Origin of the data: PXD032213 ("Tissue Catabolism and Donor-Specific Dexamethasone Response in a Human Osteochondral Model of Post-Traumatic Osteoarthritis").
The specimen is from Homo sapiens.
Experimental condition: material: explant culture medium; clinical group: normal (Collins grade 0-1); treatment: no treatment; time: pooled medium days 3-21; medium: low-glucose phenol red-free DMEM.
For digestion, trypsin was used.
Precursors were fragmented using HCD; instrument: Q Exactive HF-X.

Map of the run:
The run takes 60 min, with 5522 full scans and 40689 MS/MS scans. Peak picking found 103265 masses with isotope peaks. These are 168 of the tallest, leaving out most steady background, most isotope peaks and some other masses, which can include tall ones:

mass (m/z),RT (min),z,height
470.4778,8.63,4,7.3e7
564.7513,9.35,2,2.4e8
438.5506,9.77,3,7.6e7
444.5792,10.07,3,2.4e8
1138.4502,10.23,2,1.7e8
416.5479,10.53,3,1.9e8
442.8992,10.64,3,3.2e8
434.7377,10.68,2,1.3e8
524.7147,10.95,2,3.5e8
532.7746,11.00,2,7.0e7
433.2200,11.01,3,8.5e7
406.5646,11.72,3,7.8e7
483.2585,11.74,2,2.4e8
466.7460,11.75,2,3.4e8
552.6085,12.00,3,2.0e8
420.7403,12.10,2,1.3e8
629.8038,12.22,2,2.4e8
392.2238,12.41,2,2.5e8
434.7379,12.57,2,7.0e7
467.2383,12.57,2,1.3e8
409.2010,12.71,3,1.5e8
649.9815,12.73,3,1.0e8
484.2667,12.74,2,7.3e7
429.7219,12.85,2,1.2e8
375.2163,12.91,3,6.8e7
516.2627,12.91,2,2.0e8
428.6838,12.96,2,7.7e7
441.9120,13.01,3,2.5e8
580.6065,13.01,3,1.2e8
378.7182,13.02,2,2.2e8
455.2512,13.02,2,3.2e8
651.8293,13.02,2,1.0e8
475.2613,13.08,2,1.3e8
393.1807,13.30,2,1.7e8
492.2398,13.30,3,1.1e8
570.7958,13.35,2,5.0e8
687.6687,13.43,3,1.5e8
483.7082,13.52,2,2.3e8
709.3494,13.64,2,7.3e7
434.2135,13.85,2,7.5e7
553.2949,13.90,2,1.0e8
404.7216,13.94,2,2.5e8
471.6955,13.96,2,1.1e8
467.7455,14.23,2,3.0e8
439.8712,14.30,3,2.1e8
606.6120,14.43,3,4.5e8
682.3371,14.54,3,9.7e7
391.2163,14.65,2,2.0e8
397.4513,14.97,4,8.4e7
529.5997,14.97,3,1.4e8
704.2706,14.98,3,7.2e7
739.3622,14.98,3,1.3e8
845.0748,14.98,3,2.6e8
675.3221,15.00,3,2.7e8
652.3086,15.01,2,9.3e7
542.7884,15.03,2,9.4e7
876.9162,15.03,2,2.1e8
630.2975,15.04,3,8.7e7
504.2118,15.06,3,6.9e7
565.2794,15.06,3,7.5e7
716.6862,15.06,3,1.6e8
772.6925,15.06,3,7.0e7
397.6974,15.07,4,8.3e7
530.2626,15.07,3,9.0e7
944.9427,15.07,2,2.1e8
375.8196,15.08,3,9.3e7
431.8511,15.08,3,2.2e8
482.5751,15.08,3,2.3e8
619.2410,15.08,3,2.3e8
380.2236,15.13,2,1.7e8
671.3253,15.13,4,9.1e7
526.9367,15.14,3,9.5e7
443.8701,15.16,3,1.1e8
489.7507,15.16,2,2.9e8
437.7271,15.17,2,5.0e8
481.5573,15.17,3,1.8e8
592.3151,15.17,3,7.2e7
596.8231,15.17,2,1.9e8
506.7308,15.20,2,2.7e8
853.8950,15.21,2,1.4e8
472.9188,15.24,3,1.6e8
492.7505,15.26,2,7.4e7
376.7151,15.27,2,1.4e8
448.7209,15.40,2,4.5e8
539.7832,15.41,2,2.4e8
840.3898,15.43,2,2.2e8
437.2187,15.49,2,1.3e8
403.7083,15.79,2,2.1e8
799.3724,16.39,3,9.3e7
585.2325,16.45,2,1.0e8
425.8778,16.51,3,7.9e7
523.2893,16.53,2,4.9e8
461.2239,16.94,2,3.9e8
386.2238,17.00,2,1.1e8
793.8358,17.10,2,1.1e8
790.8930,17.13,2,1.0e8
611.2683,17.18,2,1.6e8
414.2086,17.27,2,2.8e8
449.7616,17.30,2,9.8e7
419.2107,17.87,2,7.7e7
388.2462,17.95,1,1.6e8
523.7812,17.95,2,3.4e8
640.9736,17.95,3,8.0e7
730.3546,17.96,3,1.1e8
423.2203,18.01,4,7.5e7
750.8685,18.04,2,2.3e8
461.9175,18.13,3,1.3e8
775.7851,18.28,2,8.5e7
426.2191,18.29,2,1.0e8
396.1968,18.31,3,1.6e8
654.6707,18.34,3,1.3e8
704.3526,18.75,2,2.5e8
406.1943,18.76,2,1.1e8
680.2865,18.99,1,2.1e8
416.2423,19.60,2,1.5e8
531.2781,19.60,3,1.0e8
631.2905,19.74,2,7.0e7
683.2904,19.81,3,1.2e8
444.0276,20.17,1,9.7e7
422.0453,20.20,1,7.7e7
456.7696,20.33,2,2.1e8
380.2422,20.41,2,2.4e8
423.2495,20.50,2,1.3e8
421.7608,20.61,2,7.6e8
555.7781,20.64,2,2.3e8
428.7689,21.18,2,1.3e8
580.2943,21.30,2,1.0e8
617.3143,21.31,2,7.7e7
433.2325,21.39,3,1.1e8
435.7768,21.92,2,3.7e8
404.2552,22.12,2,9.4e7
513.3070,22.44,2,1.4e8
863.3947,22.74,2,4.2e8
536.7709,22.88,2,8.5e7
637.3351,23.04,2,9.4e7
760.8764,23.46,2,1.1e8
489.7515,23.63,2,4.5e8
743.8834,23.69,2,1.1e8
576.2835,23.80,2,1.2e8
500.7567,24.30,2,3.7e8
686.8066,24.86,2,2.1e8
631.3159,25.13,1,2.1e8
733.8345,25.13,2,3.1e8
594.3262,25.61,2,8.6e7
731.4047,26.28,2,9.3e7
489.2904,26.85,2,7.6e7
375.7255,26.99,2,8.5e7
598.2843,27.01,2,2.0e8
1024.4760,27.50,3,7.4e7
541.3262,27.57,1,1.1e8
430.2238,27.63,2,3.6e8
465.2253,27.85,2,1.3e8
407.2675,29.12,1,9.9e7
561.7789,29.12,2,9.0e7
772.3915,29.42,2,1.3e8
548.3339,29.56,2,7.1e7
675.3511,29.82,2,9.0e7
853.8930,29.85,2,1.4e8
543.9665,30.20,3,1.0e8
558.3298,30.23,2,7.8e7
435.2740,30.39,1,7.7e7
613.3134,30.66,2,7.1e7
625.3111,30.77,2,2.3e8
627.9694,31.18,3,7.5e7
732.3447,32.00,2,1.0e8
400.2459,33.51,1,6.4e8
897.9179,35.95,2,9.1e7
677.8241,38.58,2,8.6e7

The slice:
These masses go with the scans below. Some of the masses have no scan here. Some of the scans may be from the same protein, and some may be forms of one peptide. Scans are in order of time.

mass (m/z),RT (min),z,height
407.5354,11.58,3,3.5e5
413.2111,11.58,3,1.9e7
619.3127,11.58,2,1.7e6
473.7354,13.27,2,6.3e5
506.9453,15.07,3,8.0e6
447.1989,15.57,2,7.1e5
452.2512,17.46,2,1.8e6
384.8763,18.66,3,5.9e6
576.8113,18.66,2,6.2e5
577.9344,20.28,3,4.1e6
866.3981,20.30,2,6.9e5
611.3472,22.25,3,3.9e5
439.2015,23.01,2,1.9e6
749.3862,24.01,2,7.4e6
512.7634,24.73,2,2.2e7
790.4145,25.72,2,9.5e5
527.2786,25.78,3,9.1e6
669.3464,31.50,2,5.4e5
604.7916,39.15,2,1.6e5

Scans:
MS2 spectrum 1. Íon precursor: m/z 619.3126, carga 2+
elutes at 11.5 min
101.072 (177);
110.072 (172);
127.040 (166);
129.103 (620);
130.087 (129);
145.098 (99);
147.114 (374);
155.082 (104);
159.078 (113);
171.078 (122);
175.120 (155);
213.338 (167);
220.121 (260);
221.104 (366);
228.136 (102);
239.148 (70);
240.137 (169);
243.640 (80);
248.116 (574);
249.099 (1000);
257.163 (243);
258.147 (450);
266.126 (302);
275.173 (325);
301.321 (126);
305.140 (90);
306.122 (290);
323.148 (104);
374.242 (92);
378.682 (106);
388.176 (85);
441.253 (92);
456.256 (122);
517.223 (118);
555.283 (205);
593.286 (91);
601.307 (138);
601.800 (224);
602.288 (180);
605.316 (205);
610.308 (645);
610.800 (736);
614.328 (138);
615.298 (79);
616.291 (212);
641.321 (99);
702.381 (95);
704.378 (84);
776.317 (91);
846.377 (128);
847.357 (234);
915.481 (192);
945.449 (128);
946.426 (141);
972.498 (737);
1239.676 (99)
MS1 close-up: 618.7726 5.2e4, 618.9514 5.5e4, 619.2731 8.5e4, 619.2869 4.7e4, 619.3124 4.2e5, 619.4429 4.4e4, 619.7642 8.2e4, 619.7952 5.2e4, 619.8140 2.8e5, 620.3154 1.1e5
Peak labels: y1 +K 147.114, y2 +Q 275.173, y3 +V 374.242, y5 +C(cam)A 605.316, y6 +V 704.378, y8 +PN 915.481, y9 +G 972.498, y10++ +H 555.283, b2 +QH 266.126, b3 +G 323.148, y1-H2O 129.103, y1-NH3 130.087, y2-H2O 257.163, y2-NH3 258.147, b2-H2O 248.116, b2-NH3 249.099, b3-H2O 305.140, b3-NH3 306.122, b5-NH3 517.223, b6-H2O 615.298, b6-NH3 616.291, b7-NH3 776.317, b7-H2O++ 388.176, b8-H2O 846.377, b8-NH3 847.357, b9-H2O 945.449, b9-NH3 946.426, a1 101.072, precursor-H2O++ 610.308, precursor-NH3++ 610.800, internal-GP 155.082, internal-VQ 228.136, imm H 110.072
Candidate: QHGPNVC(cam)AVQK
Confidence: 99%
From: Transforming growth factor-beta-induced protein ig-h3 (TGFBI, Q15582)

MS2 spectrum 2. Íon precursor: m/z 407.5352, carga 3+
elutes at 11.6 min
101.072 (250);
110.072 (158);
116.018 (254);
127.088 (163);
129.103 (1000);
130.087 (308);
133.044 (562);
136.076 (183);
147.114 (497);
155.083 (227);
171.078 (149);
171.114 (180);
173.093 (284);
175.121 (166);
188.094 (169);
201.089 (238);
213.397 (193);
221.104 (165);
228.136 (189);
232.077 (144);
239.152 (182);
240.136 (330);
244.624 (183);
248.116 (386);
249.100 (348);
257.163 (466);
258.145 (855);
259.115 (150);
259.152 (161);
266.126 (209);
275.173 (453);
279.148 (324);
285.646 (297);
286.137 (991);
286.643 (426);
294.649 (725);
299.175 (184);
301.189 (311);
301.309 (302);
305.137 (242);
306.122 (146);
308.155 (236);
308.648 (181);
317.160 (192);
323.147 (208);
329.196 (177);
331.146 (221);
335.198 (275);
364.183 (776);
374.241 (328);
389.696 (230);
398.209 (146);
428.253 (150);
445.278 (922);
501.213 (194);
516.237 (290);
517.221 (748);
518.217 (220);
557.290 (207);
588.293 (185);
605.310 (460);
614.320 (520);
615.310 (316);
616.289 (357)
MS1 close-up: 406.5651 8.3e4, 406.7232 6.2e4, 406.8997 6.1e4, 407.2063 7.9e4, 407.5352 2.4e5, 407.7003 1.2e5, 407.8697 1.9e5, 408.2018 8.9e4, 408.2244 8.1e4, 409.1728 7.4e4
Relative to scan 1, the neutral mass is about 17.03 Da lighter. Shared peaks include that scan's y1, y2, y3 and y5. Moved by the same mass: that scan's b2 to 249.100, b3 to 306.122.
Peak labels: y1 +K 147.114, y2 +Q 275.173, y3 +V 374.241, y4 +A 445.278, y5 +C(cam) 605.310, b2 +(pyro)-QH 249.100, b3 +G 306.122, b5 +PN 517.221, b5++ 259.115, b6 +V 616.289, b6++ 308.648, y1-H2O 129.103, y1-NH3 130.087, y2-H2O 257.163, y2-NH3 258.145, y4-NH3 428.253, y5-NH3++ 294.649, b2-NH3 232.077, a2 221.104, a6 588.293, internal-AVQ 299.175, internal-VC(cam)A 331.146, imm Q 101.072, imm H 110.072, imm C(cam) 133.044
Candidate: (pyro)-QHGPNVC(cam)AVQK
Confidence: 99%
From: Transforming growth factor-beta-induced protein ig-h3 (TGFBI, Q15582)

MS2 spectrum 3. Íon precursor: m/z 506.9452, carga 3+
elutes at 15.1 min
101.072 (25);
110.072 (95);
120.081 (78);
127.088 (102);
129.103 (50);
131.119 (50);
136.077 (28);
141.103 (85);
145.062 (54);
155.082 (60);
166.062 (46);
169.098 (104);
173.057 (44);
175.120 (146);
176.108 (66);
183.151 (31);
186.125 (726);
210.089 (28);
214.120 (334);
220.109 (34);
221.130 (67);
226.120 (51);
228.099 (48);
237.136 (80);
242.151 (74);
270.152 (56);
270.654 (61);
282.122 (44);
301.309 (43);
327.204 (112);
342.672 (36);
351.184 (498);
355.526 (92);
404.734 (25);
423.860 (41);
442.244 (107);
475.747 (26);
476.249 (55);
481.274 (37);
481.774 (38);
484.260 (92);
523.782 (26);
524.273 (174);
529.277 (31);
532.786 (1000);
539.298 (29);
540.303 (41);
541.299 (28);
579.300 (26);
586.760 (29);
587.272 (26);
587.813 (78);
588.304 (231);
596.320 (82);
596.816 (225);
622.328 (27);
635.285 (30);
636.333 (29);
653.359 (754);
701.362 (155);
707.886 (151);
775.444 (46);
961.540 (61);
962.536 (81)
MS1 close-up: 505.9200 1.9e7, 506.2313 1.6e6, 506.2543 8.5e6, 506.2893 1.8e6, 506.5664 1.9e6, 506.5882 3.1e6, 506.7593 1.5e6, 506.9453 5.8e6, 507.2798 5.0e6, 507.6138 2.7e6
Peak labels: y1 +R 175.120, y4 +PQE 529.277, y8++ 484.260, y9++ +P 532.786, y10++ +Q 596.816, y11++ +L 653.359, b2 +NV 214.120, b3 +L 327.204, y8-NH3++ 475.747, y9-H2O++ 523.782, y9-NH3++ 524.273, y10-H2O++ 587.813, y10-NH3++ 588.304, a2 186.125, internal-PA-CO 141.103, internal-PA 169.098, internal-QP 226.120, internal-LQ 242.151, imm Q 101.072
Candidate: NVLQPPANRPQER
Confidence: 99%
From: Transforming growth factor-beta-induced protein ig-h3 (TGFBI, Q15582)

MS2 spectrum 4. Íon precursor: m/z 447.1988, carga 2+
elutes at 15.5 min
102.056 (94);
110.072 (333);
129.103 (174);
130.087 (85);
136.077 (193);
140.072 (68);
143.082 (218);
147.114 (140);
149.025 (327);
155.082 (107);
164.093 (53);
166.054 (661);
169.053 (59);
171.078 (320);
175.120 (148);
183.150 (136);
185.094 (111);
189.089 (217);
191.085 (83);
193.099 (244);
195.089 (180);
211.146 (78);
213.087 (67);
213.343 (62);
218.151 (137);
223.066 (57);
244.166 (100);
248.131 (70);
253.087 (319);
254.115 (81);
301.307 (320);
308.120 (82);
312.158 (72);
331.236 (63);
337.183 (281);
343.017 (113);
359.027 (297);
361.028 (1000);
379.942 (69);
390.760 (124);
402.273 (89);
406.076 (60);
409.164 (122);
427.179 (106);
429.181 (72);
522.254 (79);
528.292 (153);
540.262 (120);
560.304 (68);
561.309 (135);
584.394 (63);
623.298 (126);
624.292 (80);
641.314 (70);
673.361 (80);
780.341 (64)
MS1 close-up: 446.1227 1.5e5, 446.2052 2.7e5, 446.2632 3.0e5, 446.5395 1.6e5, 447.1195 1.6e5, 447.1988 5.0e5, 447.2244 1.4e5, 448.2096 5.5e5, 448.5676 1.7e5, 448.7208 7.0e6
Peak labels: y1 +M(ox) 166.054, y2 +S 253.087, b2 +HG 195.089, b4 +MT 427.179, b5 +L 540.262, b6 +T 641.314, y1-CH4SO 102.056, y2-CH4SO 189.089, b3-H2O 308.120, b4-H2O 409.164, b5-H2O 522.254, b6-H2O 623.298, b6-H2O++ 312.158, imm H 110.072
Candidate: HGMTLTSM(ox)
Confidence: 99%
From: Transforming growth factor-beta-induced protein ig-h3 (TGFBI, Q15582)

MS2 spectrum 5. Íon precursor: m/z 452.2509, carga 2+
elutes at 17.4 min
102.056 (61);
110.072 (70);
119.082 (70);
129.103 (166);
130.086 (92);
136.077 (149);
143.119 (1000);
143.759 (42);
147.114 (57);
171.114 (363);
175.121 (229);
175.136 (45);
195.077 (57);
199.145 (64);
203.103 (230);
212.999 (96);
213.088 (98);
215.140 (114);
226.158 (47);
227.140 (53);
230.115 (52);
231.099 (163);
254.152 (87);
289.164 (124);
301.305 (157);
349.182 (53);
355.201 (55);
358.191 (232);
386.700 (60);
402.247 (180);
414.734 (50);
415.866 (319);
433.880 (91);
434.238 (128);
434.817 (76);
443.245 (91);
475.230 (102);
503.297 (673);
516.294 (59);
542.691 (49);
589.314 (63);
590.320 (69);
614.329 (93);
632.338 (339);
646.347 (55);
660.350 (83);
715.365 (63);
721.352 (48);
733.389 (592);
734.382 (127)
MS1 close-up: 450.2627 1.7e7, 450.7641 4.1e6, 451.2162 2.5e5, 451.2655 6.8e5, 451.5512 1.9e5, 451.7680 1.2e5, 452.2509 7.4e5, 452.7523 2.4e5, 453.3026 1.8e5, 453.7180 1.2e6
Peak labels: y1 +R 175.121, y2 +N 289.164, y3 +L 402.247, y4 +T 503.297, y5 +E 632.338, y6 +T 733.389, b2 +GL 171.114, y5-H2O 614.329, y6-H2O++ 358.191, y7-H2O++ 414.734, b3-H2O 254.152, a2 143.119, precursor-H2O++ 443.245, internal-TE-CO 203.103, internal-TE-H2O 213.088, internal-LT 215.140, internal-TE 231.099, imm E 102.056
Candidate: GLTETLNR
Confidence: 99%
From: Transforming growth factor-beta-induced protein ig-h3 (TGFBI, Q15582)

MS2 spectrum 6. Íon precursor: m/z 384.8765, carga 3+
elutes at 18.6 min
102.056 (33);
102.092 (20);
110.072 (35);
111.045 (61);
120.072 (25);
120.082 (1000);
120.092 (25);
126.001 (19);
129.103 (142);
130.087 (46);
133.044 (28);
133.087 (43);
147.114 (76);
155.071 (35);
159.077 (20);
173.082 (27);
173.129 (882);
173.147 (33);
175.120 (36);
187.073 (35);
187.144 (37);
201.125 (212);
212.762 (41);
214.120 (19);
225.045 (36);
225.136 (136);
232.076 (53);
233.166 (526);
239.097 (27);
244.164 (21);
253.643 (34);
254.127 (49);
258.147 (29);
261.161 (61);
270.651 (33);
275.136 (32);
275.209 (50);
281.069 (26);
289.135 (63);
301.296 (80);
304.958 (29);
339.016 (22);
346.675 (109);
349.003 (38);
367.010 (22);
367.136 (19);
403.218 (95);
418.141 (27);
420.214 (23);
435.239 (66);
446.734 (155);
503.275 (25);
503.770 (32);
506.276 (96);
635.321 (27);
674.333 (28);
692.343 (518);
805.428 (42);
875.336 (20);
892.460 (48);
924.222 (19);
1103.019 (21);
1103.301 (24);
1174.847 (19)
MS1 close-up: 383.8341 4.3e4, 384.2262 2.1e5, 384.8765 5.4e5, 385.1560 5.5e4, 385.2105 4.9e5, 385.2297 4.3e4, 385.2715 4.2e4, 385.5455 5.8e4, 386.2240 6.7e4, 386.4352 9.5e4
Peak labels: y1 +K 147.114, y2 +K 275.209, y3 +C(cam) 435.239, y4 +A 506.276, y4++ 253.643, y5 +E 635.321, y6 +G 692.343, y6++ 346.675, y7 +L 805.428, y7++ 403.218, y8 +S 892.460, y8++ 446.734, y9++ +I 503.275, b2 +FI 261.161, y1-H2O 129.103, y1-NH3 130.087, y6-H2O 674.333, a2 233.166, internal-GE-CO 159.077, internal-IS-CO 173.129, internal-GE 187.073, internal-IS 201.125, internal-AC(cam) 232.076, internal-SLG 258.147, internal-C(cam)K 289.135, internal-GEAC(cam) 418.141, imm E 102.056, imm F 120.082, imm C(cam) 133.044
Candidate: FISLGEAC(cam)KK
Confidence: 99%
From: Complement C3 (C3, P01024)

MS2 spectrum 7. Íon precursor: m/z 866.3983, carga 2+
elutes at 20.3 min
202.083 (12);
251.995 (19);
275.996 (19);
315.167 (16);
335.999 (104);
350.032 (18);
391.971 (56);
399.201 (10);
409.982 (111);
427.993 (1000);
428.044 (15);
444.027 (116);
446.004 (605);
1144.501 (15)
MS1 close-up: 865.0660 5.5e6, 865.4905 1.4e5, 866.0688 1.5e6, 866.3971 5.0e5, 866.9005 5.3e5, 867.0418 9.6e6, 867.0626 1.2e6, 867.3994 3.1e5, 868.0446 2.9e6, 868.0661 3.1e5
Peak labels: y3 +HDK 399.201, y10 1144.501, b2 +NS 202.083, b3 +L 315.167
Candidate: NSLC(cam)IENSC(cam)IAAHDK
Confidence: 90%
From: Transforming growth factor-beta-induced protein ig-h3 (TGFBI, Q15582)

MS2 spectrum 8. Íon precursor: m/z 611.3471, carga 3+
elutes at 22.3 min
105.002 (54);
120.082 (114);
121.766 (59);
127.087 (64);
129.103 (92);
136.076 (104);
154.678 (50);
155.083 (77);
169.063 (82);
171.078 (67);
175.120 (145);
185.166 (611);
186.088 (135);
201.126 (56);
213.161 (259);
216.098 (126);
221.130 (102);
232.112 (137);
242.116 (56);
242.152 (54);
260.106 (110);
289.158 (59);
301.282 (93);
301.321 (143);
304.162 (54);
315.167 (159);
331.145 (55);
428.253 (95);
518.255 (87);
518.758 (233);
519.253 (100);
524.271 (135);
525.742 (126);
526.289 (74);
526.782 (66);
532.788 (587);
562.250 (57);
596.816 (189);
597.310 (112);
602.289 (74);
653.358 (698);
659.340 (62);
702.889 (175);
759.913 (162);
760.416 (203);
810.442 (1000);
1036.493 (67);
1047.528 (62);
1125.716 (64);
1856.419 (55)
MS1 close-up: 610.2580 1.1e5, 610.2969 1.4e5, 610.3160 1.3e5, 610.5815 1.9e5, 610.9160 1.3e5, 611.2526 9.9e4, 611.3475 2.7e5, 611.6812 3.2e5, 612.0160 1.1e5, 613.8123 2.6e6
Relative to scan 3, this peptide measures about 313.21 Da heavier. Shared peaks include scan 3's y1, y9++, y10++ and y11++.
Peak labels: y1 +R 175.120, y2 +E 304.162, y9++ 532.788, y10++ +Q 596.816, y11++ +L 653.358, y12++ +V 702.889, y13++ +N 759.913, y14++ +T 810.442, b2 +VI 213.161, b4 +TN 428.253, y9-NH3++ 524.271, a2 185.166, internal-AN 186.088, internal-TN 216.098, internal-LQ 242.152, internal-TNV 315.167, y13++ isotope 760.416
Candidate: VITNVLQPPANRPQER
Confidence: 99%
From: Transforming growth factor-beta-induced protein ig-h3 (TGFBI, Q15582)

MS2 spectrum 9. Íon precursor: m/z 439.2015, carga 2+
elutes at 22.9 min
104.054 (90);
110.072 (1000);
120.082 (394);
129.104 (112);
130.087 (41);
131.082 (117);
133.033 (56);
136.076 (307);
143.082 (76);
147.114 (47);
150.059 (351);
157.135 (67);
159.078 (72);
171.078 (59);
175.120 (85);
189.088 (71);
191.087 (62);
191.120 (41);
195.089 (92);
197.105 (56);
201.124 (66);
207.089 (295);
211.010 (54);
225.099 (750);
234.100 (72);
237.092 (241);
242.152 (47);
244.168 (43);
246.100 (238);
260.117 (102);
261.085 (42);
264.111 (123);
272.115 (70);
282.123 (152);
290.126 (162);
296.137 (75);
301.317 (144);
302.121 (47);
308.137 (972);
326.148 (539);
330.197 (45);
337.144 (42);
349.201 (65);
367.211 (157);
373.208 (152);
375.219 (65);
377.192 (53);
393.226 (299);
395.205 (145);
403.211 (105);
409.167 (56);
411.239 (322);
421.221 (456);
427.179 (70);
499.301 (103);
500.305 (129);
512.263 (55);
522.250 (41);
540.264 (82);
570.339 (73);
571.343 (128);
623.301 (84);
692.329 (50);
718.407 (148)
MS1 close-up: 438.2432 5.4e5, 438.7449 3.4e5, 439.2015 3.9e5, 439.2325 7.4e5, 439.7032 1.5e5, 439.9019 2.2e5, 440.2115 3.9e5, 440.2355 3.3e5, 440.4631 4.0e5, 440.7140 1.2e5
Against scan 4, this peptide measures about 15.99 Da lighter. Shared peaks include that scan's b2, b4 and b5. Moved by the same mass: that scan's y1 to 150.059, y2 to 237.092.
Peak labels: y1 +M 150.059, y2 +S 237.092, b2 +HG 195.089, b4 +MT 427.179, b5 +L 540.264, b4-H2O 409.167, b5-H2O 522.250, b6-H2O 623.301, imm M 104.054, imm H 110.072
Candidate: HGMTLTSM
Confidence: 80%
From: Transforming growth factor-beta-induced protein ig-h3 (TGFBI, Q15582), if the peptide is right

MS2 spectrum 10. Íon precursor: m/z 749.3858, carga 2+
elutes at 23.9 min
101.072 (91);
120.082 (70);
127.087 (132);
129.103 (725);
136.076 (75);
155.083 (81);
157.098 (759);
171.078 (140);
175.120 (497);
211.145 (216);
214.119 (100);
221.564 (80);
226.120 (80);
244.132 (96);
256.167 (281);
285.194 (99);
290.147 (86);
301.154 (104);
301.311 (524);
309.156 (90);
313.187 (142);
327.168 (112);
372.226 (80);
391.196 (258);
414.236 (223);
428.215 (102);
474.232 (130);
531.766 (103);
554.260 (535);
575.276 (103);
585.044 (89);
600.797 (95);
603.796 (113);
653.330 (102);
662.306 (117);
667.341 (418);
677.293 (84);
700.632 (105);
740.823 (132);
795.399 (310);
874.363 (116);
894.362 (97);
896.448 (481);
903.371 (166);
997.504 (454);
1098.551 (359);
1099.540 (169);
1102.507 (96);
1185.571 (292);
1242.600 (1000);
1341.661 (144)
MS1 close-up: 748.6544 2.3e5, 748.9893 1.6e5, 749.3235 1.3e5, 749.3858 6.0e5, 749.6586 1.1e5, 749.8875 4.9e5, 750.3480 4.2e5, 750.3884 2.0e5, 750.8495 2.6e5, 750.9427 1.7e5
Peak labels: y1 +R 175.120, y2 +D 290.147, y3 +T 391.196, y4 +Y 554.260, y5 +L 667.341, y6 +Q 795.399, y7 +T 896.448, y8 +T 997.504, y9 +T 1098.551, y10 +S 1185.571, y11 +G 1242.600, y12 +V 1341.661, b2 +GV 157.098, b3 +V 256.167, b4 +G 313.187, a2 129.103, a4 285.194, internal-VGS-H2O 226.120, internal-VGS 244.132, imm Q 101.072, imm Y 136.076
Candidate: GVVGSTTTQLYTDR
Confidence: 99%
From: Transforming growth factor-beta-induced protein ig-h3 (TGFBI, Q15582)

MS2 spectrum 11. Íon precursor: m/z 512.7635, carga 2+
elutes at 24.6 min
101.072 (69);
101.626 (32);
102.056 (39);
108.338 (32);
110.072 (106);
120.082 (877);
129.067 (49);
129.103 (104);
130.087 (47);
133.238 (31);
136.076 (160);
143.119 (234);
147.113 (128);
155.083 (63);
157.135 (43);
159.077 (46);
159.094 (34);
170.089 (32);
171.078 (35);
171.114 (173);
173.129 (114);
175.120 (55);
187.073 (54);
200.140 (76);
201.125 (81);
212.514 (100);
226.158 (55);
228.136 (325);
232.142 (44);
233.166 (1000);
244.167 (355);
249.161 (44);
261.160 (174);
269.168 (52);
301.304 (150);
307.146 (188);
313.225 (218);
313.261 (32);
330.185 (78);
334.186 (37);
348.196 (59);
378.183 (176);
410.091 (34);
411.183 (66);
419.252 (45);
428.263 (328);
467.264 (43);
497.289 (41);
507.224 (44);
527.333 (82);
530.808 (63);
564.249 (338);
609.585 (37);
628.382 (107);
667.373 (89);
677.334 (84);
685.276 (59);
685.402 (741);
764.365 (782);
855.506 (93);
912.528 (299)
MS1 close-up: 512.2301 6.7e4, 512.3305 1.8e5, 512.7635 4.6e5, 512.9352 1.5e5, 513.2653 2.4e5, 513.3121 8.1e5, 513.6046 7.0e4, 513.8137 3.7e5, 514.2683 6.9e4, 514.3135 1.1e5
Against scan 6, this peptide measures about 128.10 Da lighter. Shared peaks include scan 6's b2 and y1. Shifted by that mass: scan 6's y3 to 307.146 (y2 here), y4 to 378.183 (y3 here), y5 to 507.224 (y4 here), y6 to 564.249 (y5 here), y7 to 677.334 (y6 here).
Peak labels: y1 +K 147.113, y2 +C(cam) 307.146, y3 +A 378.183, y4 +E 507.224, y5 +G 564.249, y6 +L 677.334, y7 +S 764.365, b2 +FI 261.160, b3 +S 348.196, y1-H2O 129.103, y1-NH3 130.087, b3-H2O 330.185, a2 233.166, internal-LG-CO 143.119, internal-GE-CO 159.077, internal-LG 171.114, internal-IS-CO 173.129, internal-GE 187.073, internal-IS 201.125, imm E 102.056, imm F 120.082
Candidate: FISLGEAC(cam)K
Confidence: 99%
From: Complement C3 (C3, P01024)

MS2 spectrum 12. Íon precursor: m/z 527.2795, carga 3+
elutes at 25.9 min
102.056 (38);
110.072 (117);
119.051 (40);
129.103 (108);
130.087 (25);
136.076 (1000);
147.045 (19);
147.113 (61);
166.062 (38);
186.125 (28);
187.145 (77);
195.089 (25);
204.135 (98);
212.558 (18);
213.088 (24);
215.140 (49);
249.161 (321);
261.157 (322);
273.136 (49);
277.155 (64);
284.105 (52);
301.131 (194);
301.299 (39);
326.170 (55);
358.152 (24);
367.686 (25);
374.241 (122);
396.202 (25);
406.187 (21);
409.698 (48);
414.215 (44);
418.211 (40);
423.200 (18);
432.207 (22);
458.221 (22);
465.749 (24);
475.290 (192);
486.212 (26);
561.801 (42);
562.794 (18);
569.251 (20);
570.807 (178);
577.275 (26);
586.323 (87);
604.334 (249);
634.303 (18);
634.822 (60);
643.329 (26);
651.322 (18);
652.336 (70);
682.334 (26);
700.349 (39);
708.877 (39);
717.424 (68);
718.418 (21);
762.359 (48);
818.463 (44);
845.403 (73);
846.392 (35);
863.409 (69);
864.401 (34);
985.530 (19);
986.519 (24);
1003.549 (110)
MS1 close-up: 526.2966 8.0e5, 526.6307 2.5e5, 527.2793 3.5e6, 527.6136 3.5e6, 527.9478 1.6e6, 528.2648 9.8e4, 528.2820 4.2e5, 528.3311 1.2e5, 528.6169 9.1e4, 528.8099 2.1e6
Peak labels: y1 +K 147.113, y2 +G 204.135, y3 +G 261.157, y4 +L 374.241, y5 +T 475.290, y6 +E 604.334, y7 +L 717.424, y8 +T 818.463, y10 +GQ 1003.549, y11++ +H 570.807, y12++ +Y 652.336, y13++ +L 708.877, b2 +YL 277.155, b4 +YH 577.275, b5 +G 634.303, b6 +Q 762.359, b7 +T 863.409, b7++ 432.207, y1-H2O 129.103, y1-NH3 130.087, y2-H2O 186.125, y6-H2O 586.323, y10-H2O 985.530, y10-NH3 986.519, y11-H2O++ 561.801, y12-H2O++ 643.329, b7-H2O 845.403, b7-NH3 846.392, b7-H2O++ 423.200, a2 249.161, internal-TL-CO 187.145, internal-HG 195.089, internal-TL 215.140, internal-YH-CO 273.136, internal-YH 301.131, internal-YHG 358.152, internal-LYH 414.215, internal-YHGQ 486.212, imm E 102.056, imm H 110.072, imm Y 136.076
Candidate: YLYHGQTLETLGGK
Confidence: 99%
From: Transforming growth factor-beta-induced protein ig-h3 (TGFBI, Q15582)

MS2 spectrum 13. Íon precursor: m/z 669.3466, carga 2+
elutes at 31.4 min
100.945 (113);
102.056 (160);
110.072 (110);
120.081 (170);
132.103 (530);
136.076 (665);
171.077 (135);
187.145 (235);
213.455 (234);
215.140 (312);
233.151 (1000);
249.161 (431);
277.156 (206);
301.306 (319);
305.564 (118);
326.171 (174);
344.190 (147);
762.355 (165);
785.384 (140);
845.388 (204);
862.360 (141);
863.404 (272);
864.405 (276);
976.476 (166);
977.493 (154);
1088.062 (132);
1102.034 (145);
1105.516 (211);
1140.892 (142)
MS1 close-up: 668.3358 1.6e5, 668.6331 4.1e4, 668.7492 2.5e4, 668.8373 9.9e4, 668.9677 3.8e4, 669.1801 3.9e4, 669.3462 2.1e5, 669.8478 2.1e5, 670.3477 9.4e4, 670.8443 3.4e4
Against scan 12, the neutral mass is about 242.14 Da lighter. Recurring here: scan 12's b2, b6 and b7. Shifted by that mass: that scan's y4 to 132.103 (y1 here), y5 to 233.151 (y2 here).
Peak labels: y1 +L 132.103, y2 +T 233.151, b2 +YL 277.156, b6 762.355, b7 +T 863.404, b8 +L 976.476, b9 +E 1105.516, y2-H2O 215.140, b7-H2O 845.388, a2 249.161, imm E 102.056, imm H 110.072, imm Y 136.076, b7 isotope 864.405
Candidate: YLYHGQTLETL
Confidence: 99%
From: Transforming growth factor-beta-induced protein ig-h3 (TGFBI, Q15582)

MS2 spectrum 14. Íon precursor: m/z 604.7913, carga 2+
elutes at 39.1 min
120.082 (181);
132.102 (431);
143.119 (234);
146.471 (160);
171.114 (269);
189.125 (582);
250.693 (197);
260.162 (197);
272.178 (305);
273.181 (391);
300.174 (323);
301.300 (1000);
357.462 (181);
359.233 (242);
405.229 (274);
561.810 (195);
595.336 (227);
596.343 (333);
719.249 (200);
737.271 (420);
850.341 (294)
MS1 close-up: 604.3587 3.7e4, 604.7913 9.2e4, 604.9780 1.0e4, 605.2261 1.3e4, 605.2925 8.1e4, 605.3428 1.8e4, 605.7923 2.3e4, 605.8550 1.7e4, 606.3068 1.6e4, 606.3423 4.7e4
Peak labels: y1 +L 132.102, y2 +G 189.125, y3 +A 260.162, y4 +V 359.233, b7 737.271, b8 +I 850.341, y2-H2O 171.114, b7-H2O 719.249
Candidate: SAM(ox)C(cam)AEAIVAGL
Confidence: 85%
From: Transforming growth factor-beta-induced protein ig-h3 (TGFBI, Q15582)

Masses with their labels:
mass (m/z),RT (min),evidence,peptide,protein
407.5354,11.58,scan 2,(pyro)-QHGPNVC(cam)AVQK,TGFBI
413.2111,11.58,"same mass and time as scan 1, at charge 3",QHGPNVC(cam)AVQK,TGFBI
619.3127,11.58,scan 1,QHGPNVC(cam)AVQK,TGFBI
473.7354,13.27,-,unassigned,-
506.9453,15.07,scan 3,NVLQPPANRPQER,TGFBI
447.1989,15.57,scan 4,HGMTLTSM(ox),TGFBI
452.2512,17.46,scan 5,GLTETLNR,TGFBI
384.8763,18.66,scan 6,FISLGEAC(cam)KK,C3
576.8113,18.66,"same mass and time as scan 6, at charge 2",FISLGEAC(cam)KK,C3
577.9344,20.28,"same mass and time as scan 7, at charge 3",NSLC(cam)IENSC(cam)IAAHDK,TGFBI
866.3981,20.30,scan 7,NSLC(cam)IENSC(cam)IAAHDK,TGFBI
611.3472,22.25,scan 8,VITNVLQPPANRPQER,TGFBI
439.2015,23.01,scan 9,HGMTLTSM (uncertain),"TGFBI, if the peptide is right"
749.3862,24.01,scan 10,GVVGSTTTQLYTDR,TGFBI
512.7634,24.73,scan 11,FISLGEAC(cam)K,C3
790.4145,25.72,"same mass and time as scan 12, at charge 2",YLYHGQTLETLGGK,TGFBI
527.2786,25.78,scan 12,YLYHGQTLETLGGK,TGFBI
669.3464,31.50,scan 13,YLYHGQTLETL,TGFBI
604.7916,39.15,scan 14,SAM(ox)C(cam)AEAIVAGL,TGFBI

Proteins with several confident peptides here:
- Scans 1, 2, 3, 4, 5, 7, 8, 10, 12, 13 and 14: 10 peptides of Transforming growth factor-beta-induced protein ig-h3 (TGFBI, Q15582). These scans cover residues 43-53, 111-124, 187-194, 314-325, 448-461, 470-484, 526-533 and 627-642 of its 683 residues. Scan 9 may belong here too.
- Scans 6 and 11: 2 peptides of Complement C3 (C3, P01024). These scans cover residues 713-722 of its 1663 residues.